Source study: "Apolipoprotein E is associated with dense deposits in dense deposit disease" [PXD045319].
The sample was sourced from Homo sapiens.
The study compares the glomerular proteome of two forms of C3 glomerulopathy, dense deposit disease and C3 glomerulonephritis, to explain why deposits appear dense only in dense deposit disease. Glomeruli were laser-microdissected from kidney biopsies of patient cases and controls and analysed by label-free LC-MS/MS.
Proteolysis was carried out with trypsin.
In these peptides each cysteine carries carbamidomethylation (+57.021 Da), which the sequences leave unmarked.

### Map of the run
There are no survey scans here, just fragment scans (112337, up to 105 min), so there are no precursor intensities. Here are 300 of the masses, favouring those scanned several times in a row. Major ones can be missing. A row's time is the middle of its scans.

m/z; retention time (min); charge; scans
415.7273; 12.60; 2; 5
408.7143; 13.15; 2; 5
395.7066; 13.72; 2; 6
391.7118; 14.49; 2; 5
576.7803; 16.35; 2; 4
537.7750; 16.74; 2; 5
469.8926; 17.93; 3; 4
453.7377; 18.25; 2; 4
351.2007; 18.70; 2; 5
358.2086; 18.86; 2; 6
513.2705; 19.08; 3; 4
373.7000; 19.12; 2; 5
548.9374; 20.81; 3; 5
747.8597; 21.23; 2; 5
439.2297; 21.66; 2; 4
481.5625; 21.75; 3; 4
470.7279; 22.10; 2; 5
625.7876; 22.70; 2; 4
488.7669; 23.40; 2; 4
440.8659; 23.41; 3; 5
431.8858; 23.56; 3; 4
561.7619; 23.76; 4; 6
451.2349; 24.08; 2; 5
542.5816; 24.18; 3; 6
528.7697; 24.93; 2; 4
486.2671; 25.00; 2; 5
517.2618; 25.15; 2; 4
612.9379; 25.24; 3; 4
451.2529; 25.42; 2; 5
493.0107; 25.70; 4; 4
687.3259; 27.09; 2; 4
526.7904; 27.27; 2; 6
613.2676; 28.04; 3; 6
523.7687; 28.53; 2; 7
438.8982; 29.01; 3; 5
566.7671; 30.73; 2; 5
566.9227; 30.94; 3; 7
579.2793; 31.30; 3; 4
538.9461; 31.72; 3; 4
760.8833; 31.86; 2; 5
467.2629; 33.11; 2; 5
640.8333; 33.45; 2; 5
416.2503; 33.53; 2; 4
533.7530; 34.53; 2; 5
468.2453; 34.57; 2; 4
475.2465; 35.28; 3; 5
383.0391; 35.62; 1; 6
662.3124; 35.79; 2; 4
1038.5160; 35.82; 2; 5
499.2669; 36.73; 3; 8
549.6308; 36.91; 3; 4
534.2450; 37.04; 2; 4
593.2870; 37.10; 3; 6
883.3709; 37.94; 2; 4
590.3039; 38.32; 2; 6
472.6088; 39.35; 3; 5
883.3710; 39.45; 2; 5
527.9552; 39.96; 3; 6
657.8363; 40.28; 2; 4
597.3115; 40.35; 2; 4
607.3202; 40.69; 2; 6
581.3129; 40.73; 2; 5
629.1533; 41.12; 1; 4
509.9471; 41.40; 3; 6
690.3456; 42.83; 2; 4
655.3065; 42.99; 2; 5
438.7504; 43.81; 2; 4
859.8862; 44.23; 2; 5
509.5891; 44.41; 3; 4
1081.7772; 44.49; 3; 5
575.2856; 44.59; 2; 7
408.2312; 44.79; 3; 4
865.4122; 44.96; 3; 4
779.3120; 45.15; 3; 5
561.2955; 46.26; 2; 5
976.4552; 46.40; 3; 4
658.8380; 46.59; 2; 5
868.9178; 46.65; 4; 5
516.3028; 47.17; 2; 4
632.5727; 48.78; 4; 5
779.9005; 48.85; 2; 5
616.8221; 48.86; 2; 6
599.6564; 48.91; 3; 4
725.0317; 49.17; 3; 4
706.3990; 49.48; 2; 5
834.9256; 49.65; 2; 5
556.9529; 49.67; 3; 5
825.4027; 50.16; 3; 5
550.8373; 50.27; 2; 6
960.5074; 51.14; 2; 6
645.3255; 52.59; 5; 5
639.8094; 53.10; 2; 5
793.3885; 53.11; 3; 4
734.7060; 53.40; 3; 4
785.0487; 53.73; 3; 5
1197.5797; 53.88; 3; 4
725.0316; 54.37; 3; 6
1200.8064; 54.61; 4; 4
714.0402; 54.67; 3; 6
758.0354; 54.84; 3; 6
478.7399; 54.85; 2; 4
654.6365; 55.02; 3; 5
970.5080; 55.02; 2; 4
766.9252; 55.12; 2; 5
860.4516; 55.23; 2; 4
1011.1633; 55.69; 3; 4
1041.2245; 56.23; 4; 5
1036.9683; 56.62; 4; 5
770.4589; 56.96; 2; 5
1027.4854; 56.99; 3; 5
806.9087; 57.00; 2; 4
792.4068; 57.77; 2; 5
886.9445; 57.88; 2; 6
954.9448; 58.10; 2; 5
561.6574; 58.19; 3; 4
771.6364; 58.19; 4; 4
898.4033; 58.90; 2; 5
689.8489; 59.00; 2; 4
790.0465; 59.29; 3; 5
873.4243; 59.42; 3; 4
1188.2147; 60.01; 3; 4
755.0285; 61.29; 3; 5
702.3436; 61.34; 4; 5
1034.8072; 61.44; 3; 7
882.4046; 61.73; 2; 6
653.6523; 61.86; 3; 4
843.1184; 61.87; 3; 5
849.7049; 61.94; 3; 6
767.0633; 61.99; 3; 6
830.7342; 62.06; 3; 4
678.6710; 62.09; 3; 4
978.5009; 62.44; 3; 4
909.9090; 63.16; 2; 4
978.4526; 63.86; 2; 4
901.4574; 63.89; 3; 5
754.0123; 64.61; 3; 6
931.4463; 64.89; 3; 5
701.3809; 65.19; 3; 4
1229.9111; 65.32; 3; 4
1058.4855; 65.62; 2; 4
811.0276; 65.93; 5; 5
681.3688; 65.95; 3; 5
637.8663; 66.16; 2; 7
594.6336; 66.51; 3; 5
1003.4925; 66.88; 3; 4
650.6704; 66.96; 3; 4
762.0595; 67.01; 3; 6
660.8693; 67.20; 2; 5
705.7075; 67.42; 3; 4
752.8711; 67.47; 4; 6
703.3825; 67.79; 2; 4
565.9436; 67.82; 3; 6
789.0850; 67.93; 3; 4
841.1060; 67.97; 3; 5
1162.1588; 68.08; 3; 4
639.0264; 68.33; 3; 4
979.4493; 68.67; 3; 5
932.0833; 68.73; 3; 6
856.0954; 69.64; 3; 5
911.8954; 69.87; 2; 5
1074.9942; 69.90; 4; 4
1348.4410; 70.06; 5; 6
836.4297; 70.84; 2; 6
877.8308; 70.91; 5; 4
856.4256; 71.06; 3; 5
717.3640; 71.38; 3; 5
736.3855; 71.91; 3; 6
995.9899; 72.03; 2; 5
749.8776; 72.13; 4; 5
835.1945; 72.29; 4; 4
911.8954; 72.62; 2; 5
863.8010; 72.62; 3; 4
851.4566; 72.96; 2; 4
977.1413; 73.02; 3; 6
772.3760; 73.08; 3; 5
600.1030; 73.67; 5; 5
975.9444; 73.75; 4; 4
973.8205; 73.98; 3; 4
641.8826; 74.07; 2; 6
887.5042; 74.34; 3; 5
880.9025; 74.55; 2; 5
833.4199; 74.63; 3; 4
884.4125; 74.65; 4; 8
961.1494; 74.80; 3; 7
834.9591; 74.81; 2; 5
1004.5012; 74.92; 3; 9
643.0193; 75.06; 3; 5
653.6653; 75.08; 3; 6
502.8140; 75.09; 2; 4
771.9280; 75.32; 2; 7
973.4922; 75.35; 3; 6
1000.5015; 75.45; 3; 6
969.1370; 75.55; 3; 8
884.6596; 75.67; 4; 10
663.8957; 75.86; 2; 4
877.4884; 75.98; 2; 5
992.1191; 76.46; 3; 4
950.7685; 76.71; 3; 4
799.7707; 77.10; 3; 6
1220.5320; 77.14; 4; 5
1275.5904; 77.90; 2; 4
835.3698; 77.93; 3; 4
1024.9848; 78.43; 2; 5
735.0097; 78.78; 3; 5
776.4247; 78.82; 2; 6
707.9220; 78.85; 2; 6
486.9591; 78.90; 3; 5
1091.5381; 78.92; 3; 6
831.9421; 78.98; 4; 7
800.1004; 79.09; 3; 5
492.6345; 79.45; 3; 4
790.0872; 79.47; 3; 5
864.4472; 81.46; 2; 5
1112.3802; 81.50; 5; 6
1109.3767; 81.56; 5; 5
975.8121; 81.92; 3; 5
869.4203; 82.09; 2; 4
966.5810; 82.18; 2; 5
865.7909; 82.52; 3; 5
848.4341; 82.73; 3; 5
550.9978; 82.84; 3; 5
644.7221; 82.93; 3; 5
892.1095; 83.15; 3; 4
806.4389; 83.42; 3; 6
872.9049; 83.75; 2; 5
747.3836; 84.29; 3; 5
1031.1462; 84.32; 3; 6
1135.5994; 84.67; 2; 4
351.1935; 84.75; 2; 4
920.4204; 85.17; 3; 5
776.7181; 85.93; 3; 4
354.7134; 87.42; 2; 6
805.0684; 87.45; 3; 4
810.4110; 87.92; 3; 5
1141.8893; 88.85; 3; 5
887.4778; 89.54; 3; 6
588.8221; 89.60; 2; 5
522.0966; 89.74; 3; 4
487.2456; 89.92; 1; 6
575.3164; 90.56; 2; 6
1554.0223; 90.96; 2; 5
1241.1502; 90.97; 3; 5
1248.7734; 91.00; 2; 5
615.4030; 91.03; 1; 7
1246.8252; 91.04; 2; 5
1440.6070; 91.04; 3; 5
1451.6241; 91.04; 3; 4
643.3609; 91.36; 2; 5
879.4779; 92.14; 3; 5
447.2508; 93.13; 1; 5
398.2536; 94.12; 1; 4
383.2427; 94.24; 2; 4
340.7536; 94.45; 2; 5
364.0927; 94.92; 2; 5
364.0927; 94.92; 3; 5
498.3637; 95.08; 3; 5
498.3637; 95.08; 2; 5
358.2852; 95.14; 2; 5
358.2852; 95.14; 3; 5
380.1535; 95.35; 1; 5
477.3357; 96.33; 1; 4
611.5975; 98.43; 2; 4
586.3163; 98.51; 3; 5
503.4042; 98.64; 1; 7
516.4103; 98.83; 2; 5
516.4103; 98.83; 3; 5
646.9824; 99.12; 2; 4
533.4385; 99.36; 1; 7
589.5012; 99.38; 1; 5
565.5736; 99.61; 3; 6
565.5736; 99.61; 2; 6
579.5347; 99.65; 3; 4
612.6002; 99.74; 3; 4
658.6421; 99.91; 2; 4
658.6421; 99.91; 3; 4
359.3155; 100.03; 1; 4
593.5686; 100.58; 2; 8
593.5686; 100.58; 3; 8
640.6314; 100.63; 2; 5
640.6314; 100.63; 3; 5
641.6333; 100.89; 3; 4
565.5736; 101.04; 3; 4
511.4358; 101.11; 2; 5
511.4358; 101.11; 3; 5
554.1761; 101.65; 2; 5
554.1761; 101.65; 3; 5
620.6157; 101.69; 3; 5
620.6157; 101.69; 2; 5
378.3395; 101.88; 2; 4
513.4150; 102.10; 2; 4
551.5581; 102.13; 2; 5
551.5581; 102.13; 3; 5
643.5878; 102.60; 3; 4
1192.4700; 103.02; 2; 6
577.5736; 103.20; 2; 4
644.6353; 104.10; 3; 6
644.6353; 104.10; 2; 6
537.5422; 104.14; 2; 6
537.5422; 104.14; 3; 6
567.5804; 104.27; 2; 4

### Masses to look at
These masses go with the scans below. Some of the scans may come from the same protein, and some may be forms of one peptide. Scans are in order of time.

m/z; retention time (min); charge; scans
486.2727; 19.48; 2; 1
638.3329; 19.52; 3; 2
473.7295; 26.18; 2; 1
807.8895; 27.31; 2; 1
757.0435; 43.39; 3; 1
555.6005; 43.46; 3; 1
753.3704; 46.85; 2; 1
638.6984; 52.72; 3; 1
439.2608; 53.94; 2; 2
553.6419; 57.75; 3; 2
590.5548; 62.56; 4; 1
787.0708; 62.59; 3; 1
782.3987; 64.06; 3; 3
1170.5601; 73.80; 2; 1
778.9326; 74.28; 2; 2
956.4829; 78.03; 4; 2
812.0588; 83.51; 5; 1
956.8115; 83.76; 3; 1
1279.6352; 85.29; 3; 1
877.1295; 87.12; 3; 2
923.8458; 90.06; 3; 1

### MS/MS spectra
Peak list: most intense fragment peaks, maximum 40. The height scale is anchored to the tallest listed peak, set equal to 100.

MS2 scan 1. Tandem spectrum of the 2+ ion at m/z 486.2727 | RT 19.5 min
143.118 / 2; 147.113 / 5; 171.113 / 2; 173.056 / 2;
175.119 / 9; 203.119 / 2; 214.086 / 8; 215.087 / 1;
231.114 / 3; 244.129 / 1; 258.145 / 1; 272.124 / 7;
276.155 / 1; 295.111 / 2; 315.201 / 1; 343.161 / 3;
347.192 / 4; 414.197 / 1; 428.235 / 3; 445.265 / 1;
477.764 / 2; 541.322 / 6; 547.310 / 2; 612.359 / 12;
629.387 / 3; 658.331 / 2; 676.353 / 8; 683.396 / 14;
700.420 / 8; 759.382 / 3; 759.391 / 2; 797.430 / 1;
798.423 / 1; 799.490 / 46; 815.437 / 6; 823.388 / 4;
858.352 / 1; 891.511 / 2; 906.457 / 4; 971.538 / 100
Matched peaks: 175.119 y1 +R, 445.265 y3 +NR, 629.387 y5 +AL, 700.420 y6 +A, 799.490 y7 +V, 173.056 b2 +GD, 272.124 b3 +V, 343.161 b4 +A, 414.197 b5 +A, 797.430 b8 +LNR, 428.235 y3-NH3, 541.322 y4-NH3, 612.359 y5-NH3, 683.396 y6-NH3, 244.129 a3, 477.764 p-NH3(2+), 971.538 p, 143.118 int VA-CO, 171.113 int VA
Leading candidate: GDVAALNRR
How sure: 99%
Also possible: none in contention
Source protein: Tropomyosin alpha-4 chain (TPM4, P67936)

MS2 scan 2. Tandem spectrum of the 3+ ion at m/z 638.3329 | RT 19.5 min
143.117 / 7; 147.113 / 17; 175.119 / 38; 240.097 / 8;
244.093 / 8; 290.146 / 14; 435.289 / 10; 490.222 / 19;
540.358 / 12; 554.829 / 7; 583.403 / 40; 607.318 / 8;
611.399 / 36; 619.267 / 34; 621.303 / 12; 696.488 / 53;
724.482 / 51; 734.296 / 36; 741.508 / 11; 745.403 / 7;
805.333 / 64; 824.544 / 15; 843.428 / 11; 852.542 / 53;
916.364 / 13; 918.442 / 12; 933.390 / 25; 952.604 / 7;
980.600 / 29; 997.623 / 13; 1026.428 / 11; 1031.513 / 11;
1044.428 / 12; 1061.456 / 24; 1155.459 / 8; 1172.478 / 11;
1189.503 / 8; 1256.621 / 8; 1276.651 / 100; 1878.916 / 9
Matched peaks: 175.119 y1 +R, 290.146 y2 +D, 490.222 y4 +AE, 619.267 y5 +E, 734.296 y6 +D, 805.333 y7 +A, 933.390 y8 +Q, 1061.456 y9 +Q, 1189.503 y10 +Q, 540.358 b4, 611.399 b5 +A, 724.482 b6 +L, 852.542 b7 +Q, 980.600 b8 +Q, 554.829 b9(2+) +Q, 916.364 y8-NH3, 1044.428 y9-NH3, 1172.478 y10-NH3, 583.403 a5, 696.488 a6, 824.544 a7, 952.604 a8
Leading candidate: RK(me)IQALQQQADEAEDR
How sure: 75%
Also possible: R(me)KIQALQQQADEAEDR [10%]
These differ only in where the modification sits.
Source protein: Tropomyosin alpha-4 chain (TPM4, P67936)

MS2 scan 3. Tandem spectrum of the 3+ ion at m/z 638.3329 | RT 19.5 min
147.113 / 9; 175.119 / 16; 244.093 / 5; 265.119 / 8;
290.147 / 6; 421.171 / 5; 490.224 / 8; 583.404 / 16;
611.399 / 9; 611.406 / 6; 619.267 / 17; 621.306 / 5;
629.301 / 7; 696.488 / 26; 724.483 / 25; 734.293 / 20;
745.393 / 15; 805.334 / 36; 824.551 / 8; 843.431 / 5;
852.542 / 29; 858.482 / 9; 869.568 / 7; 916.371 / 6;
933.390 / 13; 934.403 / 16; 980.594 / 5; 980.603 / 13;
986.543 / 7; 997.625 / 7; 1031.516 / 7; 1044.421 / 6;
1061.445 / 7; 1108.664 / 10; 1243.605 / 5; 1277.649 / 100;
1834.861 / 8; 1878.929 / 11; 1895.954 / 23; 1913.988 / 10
Matched peaks: 175.119 y1 +R, 290.147 y2 +D, 490.224 y4 +AE, 619.267 y5 +E, 734.293 y6 +D, 805.334 y7 +A, 933.390 y8 +Q, 1061.445 y9 +Q, 611.399 b5, 724.483 b6 +L, 852.542 b7 +Q, 980.603 b8 +Q, 1108.664 b9 +Q, 916.371 y8-NH3, 1044.421 y9-NH3, 583.404 a5, 696.488 a6, 824.551 a7
Leading candidate: RK(me)IQALQQQADEAEDR
How sure: 75%
Also possible: R(me)KIQALQQQADEAEDR [10%]
These differ only in where the modification sits.
Source protein: Tropomyosin alpha-4 chain (TPM4, P67936)

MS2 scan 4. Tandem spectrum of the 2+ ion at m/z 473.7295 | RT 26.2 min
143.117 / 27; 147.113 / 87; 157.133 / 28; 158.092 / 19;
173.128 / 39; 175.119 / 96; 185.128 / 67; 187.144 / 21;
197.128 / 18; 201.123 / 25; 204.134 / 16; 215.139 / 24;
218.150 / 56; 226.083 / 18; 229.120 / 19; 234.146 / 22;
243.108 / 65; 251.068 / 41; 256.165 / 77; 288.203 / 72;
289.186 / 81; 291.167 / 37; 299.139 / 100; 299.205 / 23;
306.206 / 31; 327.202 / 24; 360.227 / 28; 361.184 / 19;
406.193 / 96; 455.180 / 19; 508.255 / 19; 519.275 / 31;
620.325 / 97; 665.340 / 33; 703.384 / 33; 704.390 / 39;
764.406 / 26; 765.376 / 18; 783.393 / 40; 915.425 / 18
Matched peaks: 147.113 y1 +K, 234.146 y2 +S, 291.167 y3 +G, 406.193 y4 +N(deam), 519.275 y5 +L, 620.325 y6 +T, 783.393 y7 +Y, 765.376 y7-H2O, 299.139 a2
Leading candidate: YYTLN(deam)GSK
How sure: 99%
Also possible: none in contention
Source protein: Very long-chain specific acyl-CoA dehydrogenase, mitochondrial (ACADVL, P49748)

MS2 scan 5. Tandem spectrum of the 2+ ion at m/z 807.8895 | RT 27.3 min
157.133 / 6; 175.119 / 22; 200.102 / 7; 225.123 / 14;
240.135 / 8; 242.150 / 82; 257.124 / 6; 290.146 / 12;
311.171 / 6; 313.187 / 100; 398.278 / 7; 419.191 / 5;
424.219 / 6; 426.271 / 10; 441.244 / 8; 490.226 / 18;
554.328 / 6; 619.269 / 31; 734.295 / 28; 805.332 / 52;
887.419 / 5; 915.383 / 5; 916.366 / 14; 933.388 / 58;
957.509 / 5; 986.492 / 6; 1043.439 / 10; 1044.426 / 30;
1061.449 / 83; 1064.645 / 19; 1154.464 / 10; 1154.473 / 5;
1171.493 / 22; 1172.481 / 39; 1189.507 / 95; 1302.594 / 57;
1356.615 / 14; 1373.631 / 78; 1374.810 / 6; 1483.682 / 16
Matched peaks: 175.119 y1 +R, 290.146 y2 +D, 419.191 y3 +E, 490.226 y4 +A, 619.269 y5 +E, 734.295 y6 +D, 805.332 y7 +A, 933.388 y8 +Q, 1061.449 y9 +Q, 1189.507 y10 +Q, 1302.594 y11 +L, 1373.631 y12 +A, 242.150 b2 +IQ, 313.187 b3 +A, 426.271 b4 +L, 554.328 b5 +Q, 915.383 y8-H2O, 916.366 y8-NH3, 1043.439 y9-H2O, 1044.426 y9-NH3, 1171.493 y10-H2O, 1172.481 y10-NH3, 1356.615 y12-NH3, 1483.682 y13-H2O, 225.123 b2-NH3, 398.278 a4, 200.102 int QA, 257.124 int QQ, 441.244 int QALQ
Leading candidate: IQALQQQADEAEDR
How sure: 99%
Also possible: none in contention
Source protein: Tropomyosin alpha-4 chain (TPM4, P67936)

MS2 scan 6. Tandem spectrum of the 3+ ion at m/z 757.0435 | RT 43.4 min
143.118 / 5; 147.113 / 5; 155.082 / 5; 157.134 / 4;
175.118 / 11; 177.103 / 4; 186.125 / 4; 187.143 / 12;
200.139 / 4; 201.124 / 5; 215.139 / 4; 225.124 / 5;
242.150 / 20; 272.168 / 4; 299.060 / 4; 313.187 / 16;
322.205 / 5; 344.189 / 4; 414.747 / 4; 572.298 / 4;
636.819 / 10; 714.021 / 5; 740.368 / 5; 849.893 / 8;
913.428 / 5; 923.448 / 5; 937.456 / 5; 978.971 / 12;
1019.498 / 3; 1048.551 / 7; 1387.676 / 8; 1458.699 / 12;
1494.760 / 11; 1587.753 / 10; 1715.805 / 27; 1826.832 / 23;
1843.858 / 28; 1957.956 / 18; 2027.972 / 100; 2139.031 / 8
Compared with scan 5, this peptide measures about 654.34 Da heavier. Shared peaks include that scan's b2, b3 and y1. Shifted by that mass: scan 5's y8 to 1587.753 (y14 here), y9 to 1715.805 (y15 here), y10 to 1843.858 (y16 here), y12 to 2027.972 (y18 here).
Matched peaks: 175.118 y1 +R, 414.747 y7(2+), 572.298 y10(2+) +AED, 636.819 y11(2+) +E, 1387.676 y12 +D, 1458.699 y13 +A, 1587.753 y14 +Q(deam), 1715.805 y15 +Q, 1843.858 y16 +Q, 978.971 y17(2+) +L, 2027.972 y18 +A, 242.150 b2 +IQ, 313.187 b3 +A, 849.893 y15-NH3(2+), 1826.832 y16-NH3, 913.428 y16-H2O(2+), 2139.031 y19-NH3, 225.124 b2-NH3
Leading candidate: IQALQQQ(deam)ADEAEDRAQGLQR
How sure: 65%
Also possible: IQALQQ(deam)QADEAEDRAQGLQR [30%]; IQALQ(deam)QQADEAEDRAQGLQR [5%]
These differ only in where the modification sits.
Source protein: Tropomyosin alpha-4 chain (TPM4, P67936)

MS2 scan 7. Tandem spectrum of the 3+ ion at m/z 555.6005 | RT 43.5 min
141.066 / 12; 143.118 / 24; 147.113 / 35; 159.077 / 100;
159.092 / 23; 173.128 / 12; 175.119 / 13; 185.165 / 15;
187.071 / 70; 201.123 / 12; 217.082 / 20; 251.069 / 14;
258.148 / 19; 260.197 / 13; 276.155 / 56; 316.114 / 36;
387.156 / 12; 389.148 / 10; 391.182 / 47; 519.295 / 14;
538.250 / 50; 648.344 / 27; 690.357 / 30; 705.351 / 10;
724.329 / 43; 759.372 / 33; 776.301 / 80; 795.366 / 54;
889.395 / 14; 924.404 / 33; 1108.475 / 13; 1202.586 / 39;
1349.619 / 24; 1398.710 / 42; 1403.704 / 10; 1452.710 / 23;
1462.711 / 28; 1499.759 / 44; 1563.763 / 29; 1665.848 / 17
Matched peaks: 147.113 y1 +K, 260.197 y2 +L, 519.295 y4 +MQ, 648.344 y5 +E, 889.395 b7, 759.372 y6-NH3, 217.082 a2, 389.148 int QEM
Leading candidate: DEEK(me)MELQEMQLK
How sure: 45%
Also possible: DEE(me)KMELQEMQLK [5%]; DEE(me)KMEIQEMQLK [5%]; DEEKME(me)LQEMQLK [5%]
Source protein: Tropomyosin alpha-4 chain (TPM4, P67936) (or a close relative), if the peptide is right

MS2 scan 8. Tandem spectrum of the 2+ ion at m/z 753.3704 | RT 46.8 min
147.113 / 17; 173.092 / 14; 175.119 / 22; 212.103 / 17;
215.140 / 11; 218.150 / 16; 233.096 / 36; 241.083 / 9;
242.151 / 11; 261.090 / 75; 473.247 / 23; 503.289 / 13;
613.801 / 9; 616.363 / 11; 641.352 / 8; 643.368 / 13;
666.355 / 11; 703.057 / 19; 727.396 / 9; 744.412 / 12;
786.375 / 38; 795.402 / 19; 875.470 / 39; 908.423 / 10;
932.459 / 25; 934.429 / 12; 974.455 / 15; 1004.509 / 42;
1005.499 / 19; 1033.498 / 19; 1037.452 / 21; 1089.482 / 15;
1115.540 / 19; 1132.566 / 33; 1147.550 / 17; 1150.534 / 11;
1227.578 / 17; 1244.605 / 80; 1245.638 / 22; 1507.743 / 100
Matched peaks: 147.113 y1 +K, 218.150 y2 +A, 503.289 y4 +K(fo)E, 616.363 y5 +L, 744.412 y6 +Q, 875.470 y7 +M, 1004.509 y8 +E, 1132.566 y9 +Q, 1245.638 y10 +L, 261.090 b2 +ME, 727.396 y6-NH3, 1115.540 y9-NH3, 233.096 a2
Leading candidate: MELQEMQLK(fo)EAK
How sure: 45%
Also possible: MEIQEMQLK(fo)EAK [45%]
Leucine and isoleucine cannot be told apart here.
Source protein: Tropomyosin alpha-4 chain (TPM4, P67936) (or a close relative)

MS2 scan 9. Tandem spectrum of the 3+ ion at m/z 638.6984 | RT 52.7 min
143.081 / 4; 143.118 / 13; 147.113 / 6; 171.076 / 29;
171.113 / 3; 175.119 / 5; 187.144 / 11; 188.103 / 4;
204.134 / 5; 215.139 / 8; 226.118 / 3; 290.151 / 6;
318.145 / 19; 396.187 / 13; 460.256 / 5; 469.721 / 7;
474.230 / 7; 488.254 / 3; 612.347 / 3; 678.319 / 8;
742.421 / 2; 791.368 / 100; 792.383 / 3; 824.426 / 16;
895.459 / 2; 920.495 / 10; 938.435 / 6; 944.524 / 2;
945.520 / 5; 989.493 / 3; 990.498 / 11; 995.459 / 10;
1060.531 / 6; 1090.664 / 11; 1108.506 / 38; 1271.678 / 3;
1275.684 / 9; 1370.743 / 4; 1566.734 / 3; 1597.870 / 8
Matched peaks: 147.113 y1 +K, 204.134 y2 +G, 1090.664 y10, 612.347 b6, 824.426 b8 +PD, 895.459 b9 +A, 1271.678 b12 +K(me)SF, 1370.743 b13 +V, 742.421 b14(2+) +L, 1597.870 b15 +N
Leading candidate: VRGEVAPDAK(me)SFVLNLGK
How sure: 40%
Also possible: none in contention
Source protein: Galectin-1 (LGALS1, P09382), if the peptide is right

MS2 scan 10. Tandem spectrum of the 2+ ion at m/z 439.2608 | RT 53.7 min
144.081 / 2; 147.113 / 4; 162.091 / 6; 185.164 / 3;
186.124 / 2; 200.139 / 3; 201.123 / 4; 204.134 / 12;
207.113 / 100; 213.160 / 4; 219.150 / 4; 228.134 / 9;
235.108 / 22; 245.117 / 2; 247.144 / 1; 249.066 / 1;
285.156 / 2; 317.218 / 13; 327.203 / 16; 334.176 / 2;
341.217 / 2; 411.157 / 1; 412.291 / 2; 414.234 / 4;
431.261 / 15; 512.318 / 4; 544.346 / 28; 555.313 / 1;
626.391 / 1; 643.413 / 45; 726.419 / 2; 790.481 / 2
Matched peaks: 147.113 y1 +K, 204.134 y2 +G, 317.218 y3 +L, 431.261 y4 +N, 544.346 y5 +L, 643.413 y6 +V, 790.481 y7 +F, 235.108 b2 +SF, 334.176 b3 +V, 186.124 y2-H2O, 414.234 y4-NH3, 626.391 y6-NH3, 207.113 a2, 185.164 int VL-CO, 200.139 int LN-CO, 213.160 int VL, 219.150 int FV-CO, 228.134 int LN, 247.144 int FV, 285.156 int NLG, 327.203 int VLN, 341.217 int LNL
Leading candidate: SFVLNLGK
How sure: 99%
Also possible: none in contention
Source protein: Galectin-1 (LGALS1, P09382)

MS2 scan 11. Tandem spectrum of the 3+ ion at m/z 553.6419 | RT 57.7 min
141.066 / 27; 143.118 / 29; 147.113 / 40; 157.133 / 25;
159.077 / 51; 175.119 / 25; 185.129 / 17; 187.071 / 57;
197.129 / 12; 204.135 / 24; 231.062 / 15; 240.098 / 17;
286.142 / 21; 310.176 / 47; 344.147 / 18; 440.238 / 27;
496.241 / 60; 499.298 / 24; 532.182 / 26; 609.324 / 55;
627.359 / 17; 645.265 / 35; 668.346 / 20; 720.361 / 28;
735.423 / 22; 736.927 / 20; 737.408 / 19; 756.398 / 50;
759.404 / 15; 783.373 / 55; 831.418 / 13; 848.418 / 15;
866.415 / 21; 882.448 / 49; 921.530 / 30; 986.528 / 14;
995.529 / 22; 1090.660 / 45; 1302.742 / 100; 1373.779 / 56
Matched peaks: 147.113 y1 +K, 204.135 y2 +G, 1090.660 y10, 1302.742 y12 +PD, 1373.779 y13 +A, 736.927 y14(2+) +V, 187.071 b2 +GE, 286.142 b3 +V, 159.077 a2
Leading candidate: GEVAPDAK(me)SFVLNLGK
How sure: 30%
Also possible: none in contention
Source protein: Galectin-1 (LGALS1, P09382), if the peptide is right

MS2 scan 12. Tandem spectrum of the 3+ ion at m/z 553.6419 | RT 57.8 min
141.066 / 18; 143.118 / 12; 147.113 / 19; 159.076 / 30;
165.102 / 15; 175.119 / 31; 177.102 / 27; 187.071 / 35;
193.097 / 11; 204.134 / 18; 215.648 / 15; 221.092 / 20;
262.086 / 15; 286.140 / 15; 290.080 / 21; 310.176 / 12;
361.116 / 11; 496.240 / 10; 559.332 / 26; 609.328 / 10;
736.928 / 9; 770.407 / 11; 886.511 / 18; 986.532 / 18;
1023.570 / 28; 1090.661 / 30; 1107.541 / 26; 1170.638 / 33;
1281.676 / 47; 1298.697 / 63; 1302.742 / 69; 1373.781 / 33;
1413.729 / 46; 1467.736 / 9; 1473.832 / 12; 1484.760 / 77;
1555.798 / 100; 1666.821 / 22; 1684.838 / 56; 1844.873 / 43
Matched peaks: 147.113 y1 +K, 204.134 y2 +G, 1090.661 y10, 1302.742 y12 +PD, 1373.781 y13 +A, 736.928 y14(2+) +V, 187.071 b2 +GE, 286.140 b3 +V, 159.076 a2
Leading candidate: GEVAPDAK(me)SFVLNLGK
How sure: 35%
Also possible: none in contention
Source protein: Galectin-1 (LGALS1, P09382), if the peptide is right

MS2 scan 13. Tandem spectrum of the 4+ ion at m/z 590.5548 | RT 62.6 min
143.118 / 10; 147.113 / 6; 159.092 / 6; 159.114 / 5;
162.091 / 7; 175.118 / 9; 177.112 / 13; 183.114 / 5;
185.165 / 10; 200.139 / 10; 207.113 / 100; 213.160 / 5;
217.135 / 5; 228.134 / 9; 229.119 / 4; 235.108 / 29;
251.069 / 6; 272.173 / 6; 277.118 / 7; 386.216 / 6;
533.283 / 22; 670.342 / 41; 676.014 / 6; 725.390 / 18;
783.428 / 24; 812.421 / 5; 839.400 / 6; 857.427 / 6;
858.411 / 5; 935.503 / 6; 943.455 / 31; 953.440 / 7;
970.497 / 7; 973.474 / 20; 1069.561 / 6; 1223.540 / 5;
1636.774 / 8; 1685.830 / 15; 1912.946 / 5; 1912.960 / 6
Against scan 10, this peptide measures about 1481.68 Da heavier. Shared peaks include scan 10's b2. Shifted by that mass: that scan's y2 to 1685.830 (y14 here), y4 to 1912.946 (y16 here).
Matched peaks: 175.118 y1 +R, 272.173 y2 +P, 386.216 y3 +N, 533.283 y4 +F, 670.342 y5 +H, 783.428 y6 +L, 943.455 y7 +C, 1685.830 y14, 1912.946 y16 +NL, 676.014 y17(3+) +L, 235.108 b2 +SF, 207.113 a2, 185.165 int VL-CO, 200.139 int GK(me), 213.160 int VL, 228.134 int LN
Leading candidate: SFVLNLGK(me)DSNNLCLHFNPR
How sure: 70%
Also possible: SFVLNLGKD(me)SNNLCLHFNPR [5%]
These differ only in where the modification sits.
Source protein: Galectin-1 (LGALS1, P09382), if the peptide is right

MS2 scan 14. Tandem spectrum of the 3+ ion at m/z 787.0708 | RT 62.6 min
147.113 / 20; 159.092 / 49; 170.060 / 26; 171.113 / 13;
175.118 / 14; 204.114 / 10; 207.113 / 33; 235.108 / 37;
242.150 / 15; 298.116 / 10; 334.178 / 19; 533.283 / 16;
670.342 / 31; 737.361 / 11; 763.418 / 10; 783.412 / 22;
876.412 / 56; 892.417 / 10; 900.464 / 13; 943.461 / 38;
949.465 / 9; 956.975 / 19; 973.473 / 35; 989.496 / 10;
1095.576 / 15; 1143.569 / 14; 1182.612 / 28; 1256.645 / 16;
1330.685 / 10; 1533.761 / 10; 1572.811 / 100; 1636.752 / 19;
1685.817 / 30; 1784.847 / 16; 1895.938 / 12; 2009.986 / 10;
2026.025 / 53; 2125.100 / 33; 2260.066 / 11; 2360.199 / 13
Matched peaks: 175.118 y1 +R, 533.283 y4 +FNP, 670.342 y5 +H, 943.461 y7 +CL, 1685.817 y14, 956.975 y16(2+) +NL, 2026.025 y17 +L, 2125.100 y18 +V, 235.108 b2 +SF, 334.178 b3 +V, 1895.938 y16-NH3, 207.113 a2
Leading candidate: SFVLNLGK(me)DSNNLCLHFNPR
How sure: 30%
Also possible: none in contention
Source protein: Galectin-1 (LGALS1, P09382), if the peptide is right

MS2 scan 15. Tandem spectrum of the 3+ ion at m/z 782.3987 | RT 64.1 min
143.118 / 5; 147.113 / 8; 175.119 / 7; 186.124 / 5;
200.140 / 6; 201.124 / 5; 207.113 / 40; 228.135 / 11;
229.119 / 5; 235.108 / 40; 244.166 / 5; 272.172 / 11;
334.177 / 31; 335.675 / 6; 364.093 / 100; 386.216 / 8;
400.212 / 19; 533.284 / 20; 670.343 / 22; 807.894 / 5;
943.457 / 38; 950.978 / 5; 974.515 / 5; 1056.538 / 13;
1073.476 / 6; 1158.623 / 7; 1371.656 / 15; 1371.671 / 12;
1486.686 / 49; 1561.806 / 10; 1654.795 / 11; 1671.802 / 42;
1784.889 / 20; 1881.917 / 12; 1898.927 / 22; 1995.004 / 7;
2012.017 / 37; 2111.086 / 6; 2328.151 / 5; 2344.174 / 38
Relative to scan 10, this peptide measures about 1467.67 Da heavier. Recurring here: that scan's b2 and b3. Moved by the same mass: scan 10's y2 to 1671.802 (y14 here), y3 to 1784.889 (y15 here), y4 to 1898.927 (y16 here), y5 to 2012.017 (y17 here), y6 to 2111.086 (y18 here).
Matched peaks: 175.119 y1 +R, 272.172 y2 +P, 386.216 y3 +N, 533.284 y4 +F, 670.343 y5 +H, 335.675 y5(2+), 943.457 y7 +CL, 1056.538 y8 +L, 1371.656 y11 +SNN, 1486.686 y12 +D, 807.894 y13(2+) +K, 1671.802 y14 +G, 1784.889 y15 +L, 1898.927 y16 +N, 2012.017 y17 +L, 2111.086 y18 +V, 235.108 b2 +SF, 334.177 b3 +V, 1881.917 y16-NH3, 1995.004 y17-NH3, 207.113 a2, 186.124 int GK, 200.140 int LN-CO, 228.135 int LN
Leading candidate: SFVLNLGKDSNNLCLHFNPR
How sure: 99%
Also possible: none in contention
Source protein: Galectin-1 (LGALS1, P09382)

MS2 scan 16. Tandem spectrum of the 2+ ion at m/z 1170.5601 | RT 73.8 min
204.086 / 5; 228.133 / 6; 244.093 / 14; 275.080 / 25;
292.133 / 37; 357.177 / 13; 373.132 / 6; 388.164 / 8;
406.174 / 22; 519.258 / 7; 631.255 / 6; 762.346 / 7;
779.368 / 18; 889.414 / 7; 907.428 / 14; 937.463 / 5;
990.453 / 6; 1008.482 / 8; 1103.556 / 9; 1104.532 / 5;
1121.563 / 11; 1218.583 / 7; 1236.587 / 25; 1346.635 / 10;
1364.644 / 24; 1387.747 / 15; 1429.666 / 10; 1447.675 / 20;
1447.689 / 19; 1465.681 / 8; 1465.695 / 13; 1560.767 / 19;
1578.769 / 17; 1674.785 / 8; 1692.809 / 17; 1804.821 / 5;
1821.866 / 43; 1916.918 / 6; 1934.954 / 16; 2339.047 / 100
Matched peaks: 292.133 y2 +CI, 406.174 y3 +N, 519.258 y4 +L, 762.346 y6 +NE, 1104.532 y9 +QTL, 373.132 b3 +EEN, 779.368 b7, 907.428 b8 +Q, 1008.482 b9 +T, 1121.563 b10 +L, 1236.587 b11 +D, 1364.644 b12 +Q, 1465.695 b13 +T, 1578.769 b14 +L, 1692.809 b15 +N, 1821.866 b16 +E, 1934.954 b17 +L, 388.164 y3-H2O, 889.414 b8-H2O, 990.453 b9-H2O, 1103.556 b10-H2O, 1218.583 b11-H2O, 1346.635 b12-H2O, 1447.675 b13-H2O, 1560.767 b14-H2O, 1674.785 b15-H2O, 1804.821 b16-NH3, 1916.918 b17-H2O, 228.133 int LN, 244.093 int EN, 275.080 int NC, 357.177 int LDQ
Leading candidate: EENVGLHQTLDQTLNELNCI
How sure: 99%
Also possible: none in contention
Source protein: Tropomyosin alpha-4 chain (TPM4, P67936)

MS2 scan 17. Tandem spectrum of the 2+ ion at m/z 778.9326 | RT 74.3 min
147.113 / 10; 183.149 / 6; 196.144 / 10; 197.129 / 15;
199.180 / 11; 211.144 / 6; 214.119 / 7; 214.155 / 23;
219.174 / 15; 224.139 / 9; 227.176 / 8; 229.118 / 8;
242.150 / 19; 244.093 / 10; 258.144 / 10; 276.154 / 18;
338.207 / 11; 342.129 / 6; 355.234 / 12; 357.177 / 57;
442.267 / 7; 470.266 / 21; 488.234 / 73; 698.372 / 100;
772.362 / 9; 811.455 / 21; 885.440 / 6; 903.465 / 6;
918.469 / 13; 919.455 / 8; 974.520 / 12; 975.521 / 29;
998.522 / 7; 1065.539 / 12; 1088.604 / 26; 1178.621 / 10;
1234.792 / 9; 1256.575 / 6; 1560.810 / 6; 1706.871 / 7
Matched peaks: 147.113 y1 +K, 276.154 y2 +E, 488.234 y4 +PD, 698.372 y6 +PL, 811.455 y7 +I, 974.520 y8 +Y, 229.118 b2 +LD, 357.177 b3 +Q, 258.144 y2-H2O, 183.149 int IP-CO, 199.180 int LI-CO, 211.144 int IP, 227.176 int LI, 244.093 int DQ, 342.129 int PDE
Leading candidate: LDQLIYIPLPDEK
How sure: 99%
Also possible: none in contention
Source protein: Transitional endoplasmic reticulum ATPase (VCP, P55072)
Looks chimeric with: QLLLTADDRVNPCIGGVILFHETLYQK (4+, m/z 779.17): 242.150 b2, 355.234 b3, 918.469 y7, 1065.539 y8, 1178.621 y9

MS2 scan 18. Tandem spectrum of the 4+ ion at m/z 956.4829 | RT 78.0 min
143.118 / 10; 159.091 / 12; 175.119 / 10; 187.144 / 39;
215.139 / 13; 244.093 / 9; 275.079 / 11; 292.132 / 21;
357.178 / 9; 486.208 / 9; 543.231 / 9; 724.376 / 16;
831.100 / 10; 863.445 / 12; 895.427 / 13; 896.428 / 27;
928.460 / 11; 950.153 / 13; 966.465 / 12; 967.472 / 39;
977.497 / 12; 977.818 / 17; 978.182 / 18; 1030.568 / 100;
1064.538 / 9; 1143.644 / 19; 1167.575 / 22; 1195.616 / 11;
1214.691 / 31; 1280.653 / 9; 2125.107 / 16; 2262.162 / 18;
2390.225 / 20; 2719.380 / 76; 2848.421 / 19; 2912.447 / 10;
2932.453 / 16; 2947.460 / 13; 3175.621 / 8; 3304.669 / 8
Matched peaks: nothing assigned
Leading candidate: no reliable match

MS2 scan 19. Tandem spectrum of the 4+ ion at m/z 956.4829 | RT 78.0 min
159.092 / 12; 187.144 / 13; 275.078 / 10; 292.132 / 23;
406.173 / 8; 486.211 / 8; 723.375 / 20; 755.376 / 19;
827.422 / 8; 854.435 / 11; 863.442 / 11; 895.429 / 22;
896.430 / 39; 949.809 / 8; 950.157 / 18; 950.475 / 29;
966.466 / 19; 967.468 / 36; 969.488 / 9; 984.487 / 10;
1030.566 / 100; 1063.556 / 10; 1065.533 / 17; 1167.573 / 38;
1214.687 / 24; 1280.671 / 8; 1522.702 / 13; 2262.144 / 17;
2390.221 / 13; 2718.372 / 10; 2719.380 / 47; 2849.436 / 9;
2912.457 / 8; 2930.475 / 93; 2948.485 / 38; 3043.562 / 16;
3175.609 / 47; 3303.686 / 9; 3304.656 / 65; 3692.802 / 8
Matched peaks: nothing assigned
Leading candidate: unknown

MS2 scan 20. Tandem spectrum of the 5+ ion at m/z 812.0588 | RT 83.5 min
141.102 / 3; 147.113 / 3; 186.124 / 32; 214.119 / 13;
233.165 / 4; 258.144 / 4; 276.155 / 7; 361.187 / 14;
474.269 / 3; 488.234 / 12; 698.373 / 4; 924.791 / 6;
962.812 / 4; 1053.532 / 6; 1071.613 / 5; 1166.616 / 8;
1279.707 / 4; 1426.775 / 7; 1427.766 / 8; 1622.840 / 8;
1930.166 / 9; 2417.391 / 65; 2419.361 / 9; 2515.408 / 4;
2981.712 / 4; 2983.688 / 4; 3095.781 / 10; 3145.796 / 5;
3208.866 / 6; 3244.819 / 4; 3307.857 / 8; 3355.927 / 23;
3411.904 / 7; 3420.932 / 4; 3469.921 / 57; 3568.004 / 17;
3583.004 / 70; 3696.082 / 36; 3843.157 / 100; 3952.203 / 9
Against scan 17, the neutral mass is about 2499.41 Da heavier. The peaks in common include scan 17's y1, y2, y4 and y6.
Matched peaks: 147.113 y1 +K, 276.155 y2 +E, 488.234 y4 +PD, 698.373 y6 +PL, 2417.391 y21, 3469.921 y31, 3583.004 y32 +I, 3696.082 y33 +I, 3843.157 y34 +F, 214.119 b2 +NV, 361.187 b3 +F, 474.269 b4 +I, 258.144 y2-H2O, 2515.408 y22-NH3, 1622.840 b15-NH3, 186.124 a2
Leading candidate: NVFIIGATNRPDIIDPAILRPGRLDQLIYIPLPDEK
How sure: 90%
Also possible: none in contention
Source protein: Transitional endoplasmic reticulum ATPase (VCP, P55072)

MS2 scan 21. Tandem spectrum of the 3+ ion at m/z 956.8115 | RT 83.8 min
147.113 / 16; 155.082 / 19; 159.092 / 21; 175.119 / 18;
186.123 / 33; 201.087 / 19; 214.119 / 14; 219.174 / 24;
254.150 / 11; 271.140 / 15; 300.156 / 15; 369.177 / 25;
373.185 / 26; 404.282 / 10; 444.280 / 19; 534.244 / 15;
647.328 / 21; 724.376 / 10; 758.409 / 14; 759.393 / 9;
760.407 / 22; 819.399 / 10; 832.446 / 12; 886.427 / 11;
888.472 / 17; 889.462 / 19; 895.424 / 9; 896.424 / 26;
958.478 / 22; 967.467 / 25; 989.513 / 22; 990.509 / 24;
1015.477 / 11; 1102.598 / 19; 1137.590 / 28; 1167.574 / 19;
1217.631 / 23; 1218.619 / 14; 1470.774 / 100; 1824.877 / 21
Matched peaks: 147.113 y1 +K, 889.462 y8, 1137.590 y10 +TF, 201.087 b2 +EA, 300.156 b3 +V, 819.399 b7
Leading candidate: EAVFPFQPGSVAEVCITFDQAN(deam)LTVK
How sure: 35%
Also possible: EAVFPFQPGSVAEVCITFDQ(deam)ANLTVK [15%]
These differ only in where the modification sits.
Source protein: Galectin-1 (LGALS1, P09382), if the peptide is right

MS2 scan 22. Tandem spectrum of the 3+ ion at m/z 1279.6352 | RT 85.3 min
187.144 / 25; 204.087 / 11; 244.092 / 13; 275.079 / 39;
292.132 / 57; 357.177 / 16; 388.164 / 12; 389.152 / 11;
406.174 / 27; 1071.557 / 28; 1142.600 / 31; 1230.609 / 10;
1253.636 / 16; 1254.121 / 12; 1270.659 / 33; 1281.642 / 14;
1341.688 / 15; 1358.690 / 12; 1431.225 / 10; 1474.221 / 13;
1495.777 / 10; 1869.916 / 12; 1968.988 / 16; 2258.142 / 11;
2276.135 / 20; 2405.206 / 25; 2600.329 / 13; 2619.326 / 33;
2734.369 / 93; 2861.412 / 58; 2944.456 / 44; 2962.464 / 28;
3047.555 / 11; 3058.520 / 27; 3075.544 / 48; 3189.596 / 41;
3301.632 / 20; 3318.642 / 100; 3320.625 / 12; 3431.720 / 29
Matched peaks: 292.132 y2 +CI, 406.174 y3 +N, 1869.916 b16, 1968.988 b17 +V, 2276.135 b20 +GLH, 2861.412 b25, 1431.225 b25(2+), 2962.464 b26 +T, 3075.544 b27 +L, 3189.596 b28 +N, 3318.642 b29 +E, 3431.720 b30 +L, 388.164 y3-H2O, 389.152 y3-NH3, 2258.142 b20-H2O, 2600.329 b23-H2O, 2944.456 b26-H2O, 3058.520 b27-NH3, 3301.632 b29-NH3, 187.144 a2, 3047.555 a27, 244.092 int EN, 275.079 int NC, 357.177 int LDQ
Leading candidate: TIDDLEEK(ac)LAQAKEENVGLHQTLDQTLNELNCI
How sure: 30%
Also possible: TIDDLEEKLAQAK(ac)EENVGLHQTLDQTLNELNCI [5%]
These differ only in where the modification sits.
Source protein: Tropomyosin alpha-4 chain (TPM4, P67936), if the peptide is right

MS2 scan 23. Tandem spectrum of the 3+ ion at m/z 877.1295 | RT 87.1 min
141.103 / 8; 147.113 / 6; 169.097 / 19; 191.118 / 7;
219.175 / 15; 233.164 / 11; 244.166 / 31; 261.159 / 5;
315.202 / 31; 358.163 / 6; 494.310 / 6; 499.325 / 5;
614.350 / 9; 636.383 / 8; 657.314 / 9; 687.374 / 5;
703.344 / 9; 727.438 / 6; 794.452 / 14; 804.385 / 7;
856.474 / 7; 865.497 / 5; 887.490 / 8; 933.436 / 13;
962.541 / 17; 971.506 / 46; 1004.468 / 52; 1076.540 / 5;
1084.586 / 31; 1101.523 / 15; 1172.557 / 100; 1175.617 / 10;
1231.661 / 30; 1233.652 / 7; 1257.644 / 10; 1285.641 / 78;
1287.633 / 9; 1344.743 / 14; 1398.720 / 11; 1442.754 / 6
Matched peaks: 147.113 y1 +K, 244.166 y2 +P, 315.202 y3 +A, 499.325 y5 +AI, 614.350 y6 +D, 727.438 y7 +L, 856.474 y8 +E, 971.506 y9 +D, 1084.586 y10 +I, 1231.661 y11 +F, 1344.743 y12 +I, 933.436 b8, 1004.468 b9 +A, 1101.523 b10 +P, 1172.557 b11 +A, 1285.641 b12 +I, 1398.720 b13 +I, 191.118 a2, 1257.644 a12, 141.103 int AP-CO, 169.097 int AP, 233.164 int IF-CO, 261.159 int IF, 358.163 int IDE
Leading candidate: AFEEAEK(me)NAPAIIFIDELDAIAPK
How sure: 60%
Also possible: AFEE(me)AEKNAPAIIFIDELDAIAPK [10%]; AFEEAE(me)KNAPAIIFIDELDAIAPK [10%]; AFE(me)EAEKNAPAIIFIDELDAIAPK [10%]
These differ only in where the modification sits.
Source protein: Transitional endoplasmic reticulum ATPase (VCP, P55072)

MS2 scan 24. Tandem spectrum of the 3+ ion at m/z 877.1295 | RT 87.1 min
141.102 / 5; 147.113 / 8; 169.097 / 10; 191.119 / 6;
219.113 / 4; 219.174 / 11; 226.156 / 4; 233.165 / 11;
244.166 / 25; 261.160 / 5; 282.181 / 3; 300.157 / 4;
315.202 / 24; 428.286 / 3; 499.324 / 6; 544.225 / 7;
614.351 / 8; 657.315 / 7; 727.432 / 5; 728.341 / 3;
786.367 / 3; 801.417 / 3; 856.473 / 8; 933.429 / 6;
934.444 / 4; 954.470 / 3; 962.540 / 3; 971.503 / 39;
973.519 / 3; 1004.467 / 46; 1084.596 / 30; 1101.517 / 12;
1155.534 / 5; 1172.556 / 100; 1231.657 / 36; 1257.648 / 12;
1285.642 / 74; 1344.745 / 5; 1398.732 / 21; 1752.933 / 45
Matched peaks: 147.113 y1 +K, 244.166 y2 +P, 315.202 y3 +A, 428.286 y4 +I, 499.324 y5 +A, 614.351 y6 +D, 727.432 y7 +L, 856.473 y8 +E, 971.503 y9 +D, 1084.596 y10 +I, 1231.657 y11 +F, 1344.745 y12 +I, 219.113 b2 +AF, 933.429 b8, 1004.467 b9 +A, 1101.517 b10 +P, 1172.556 b11 +A, 1285.642 b12 +I, 1398.732 b13 +I, 226.156 y2-H2O, 954.470 y9-NH3, 1155.534 b11-NH3, 191.119 a2, 1257.648 a12, 141.102 int AP-CO, 169.097 int AP, 233.165 int IF-CO, 261.160 int IF, 282.181 int PAI, 300.157 int LDA
Leading candidate: AFEEAEK(me)NAPAIIFIDELDAIAPK
How sure: 60%
Also possible: AFEEAE(me)KNAPAIIFIDELDAIAPK [10%]; AFEE(me)AEKNAPAIIFIDELDAIAPK [10%]; AFE(me)EAEKNAPAIIFIDELDAIAPK [10%]
These differ only in where the modification sits.
Source protein: Transitional endoplasmic reticulum ATPase (VCP, P55072)

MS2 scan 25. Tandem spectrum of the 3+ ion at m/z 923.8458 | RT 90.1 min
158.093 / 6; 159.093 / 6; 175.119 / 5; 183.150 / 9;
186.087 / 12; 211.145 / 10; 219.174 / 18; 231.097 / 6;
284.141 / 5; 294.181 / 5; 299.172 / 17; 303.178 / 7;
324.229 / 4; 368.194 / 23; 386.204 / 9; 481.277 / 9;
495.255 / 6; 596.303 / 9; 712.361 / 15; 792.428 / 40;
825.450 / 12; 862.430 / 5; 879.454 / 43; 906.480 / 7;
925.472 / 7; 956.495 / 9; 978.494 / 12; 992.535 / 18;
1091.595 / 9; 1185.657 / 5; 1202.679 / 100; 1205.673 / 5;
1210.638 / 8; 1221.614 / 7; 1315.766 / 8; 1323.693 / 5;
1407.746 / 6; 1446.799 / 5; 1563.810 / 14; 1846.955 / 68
Matched peaks: 495.255 y4, 596.303 y5 +T, 792.428 y7 +PV, 879.454 y8 +S, 992.535 y9 +L, 1202.679 y11 +PL, 1315.766 y12 +L, 1446.799 y13 +M, 186.087 b2 +NA, 299.172 b3 +I, 386.204 b4 +S, 1210.638 b13, 862.430 y8-NH3, 1185.657 y11-NH3, 368.194 b4-H2O, 481.277 b5-H2O, 158.093 a2, 183.150 int LP-CO, 211.145 int LP, 324.229 int LPL
Leading candidate: NAISLPTIGGSQALMLPLLSPVTFNSK
How sure: 90%
Also possible: none in contention
Source protein: Cdc42 effector protein 3 (CDC42EP3, Q9UKI2)

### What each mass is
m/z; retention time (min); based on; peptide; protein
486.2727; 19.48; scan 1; GDVAALNRR; TPM4
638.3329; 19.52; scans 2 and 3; RK(me)IQALQQQADEAEDR (site uncertain); TPM4
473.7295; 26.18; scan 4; YYTLN(deam)GSK; ACADVL
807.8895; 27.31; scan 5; IQALQQQADEAEDR; TPM4
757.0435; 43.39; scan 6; IQALQQQ(deam)ADEAEDRAQGLQR (site uncertain); TPM4
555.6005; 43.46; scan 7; DEEK(me)MELQEMQLK (only a guess); TPM4 (or a close relative), if the peptide is right
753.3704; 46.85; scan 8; MELQEMQLK(fo)EAK (I or L uncertain); TPM4 (or a close relative)
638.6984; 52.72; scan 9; VRGEVAPDAK(me)SFVLNLGK (only a guess); LGALS1, if the peptide is right
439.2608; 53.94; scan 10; SFVLNLGK; LGALS1
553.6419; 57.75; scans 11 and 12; GEVAPDAK(me)SFVLNLGK (only a guess); LGALS1, if the peptide is right
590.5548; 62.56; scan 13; SFVLNLGK(me)DSNNLCLHFNPR (uncertain); LGALS1, if the peptide is right
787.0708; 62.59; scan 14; SFVLNLGK(me)DSNNLCLHFNPR (only a guess); LGALS1, if the peptide is right
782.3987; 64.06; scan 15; SFVLNLGKDSNNLCLHFNPR; LGALS1
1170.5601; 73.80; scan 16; EENVGLHQTLDQTLNELNCI; TPM4
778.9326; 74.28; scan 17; LDQLIYIPLPDEK; VCP
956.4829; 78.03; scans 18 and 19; unknown; -
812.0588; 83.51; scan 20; NVFIIGATNRPDIIDPAILRPGRLDQLIYIPLPDEK; VCP
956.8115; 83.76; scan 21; EAVFPFQPGSVAEVCITFDQAN(deam)LTVK (only a guess); LGALS1, if the peptide is right
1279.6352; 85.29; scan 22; TIDDLEEK(ac)LAQAKEENVGLHQTLDQTLNELNCI (only a guess); TPM4, if the peptide is right
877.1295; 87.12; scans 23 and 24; AFEEAEK(me)NAPAIIFIDELDAIAPK (site uncertain); VCP
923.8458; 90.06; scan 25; NAISLPTIGGSQALMLPLLSPVTFNSK; CDC42EP3

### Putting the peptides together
- Scans 1, 2, 3, 5, 6, 8 and 16: 6 peptides of Tropomyosin alpha-4 chain (TPM4, P67936). These scans cover residues 12-33, 47-55, 105-116 and 229-248 of its 248 residues. 1 of the peptides could also come from a close relative. Scans 7 and 22 may belong here too.
- Scans 10 and 15: 2 peptides of Galectin-1 (LGALS1, P09382). These scans cover residues 30-49 of its 135 residues. Scans 9, 11, 12, 13, 14 and 21 may belong here too.
- Scans 17, 20, 23 and 24: 3 peptides of Transitional endoplasmic reticulum ATPase (VCP, P55072). These scans cover residues 289-312 and 616-651 of its 806 residues.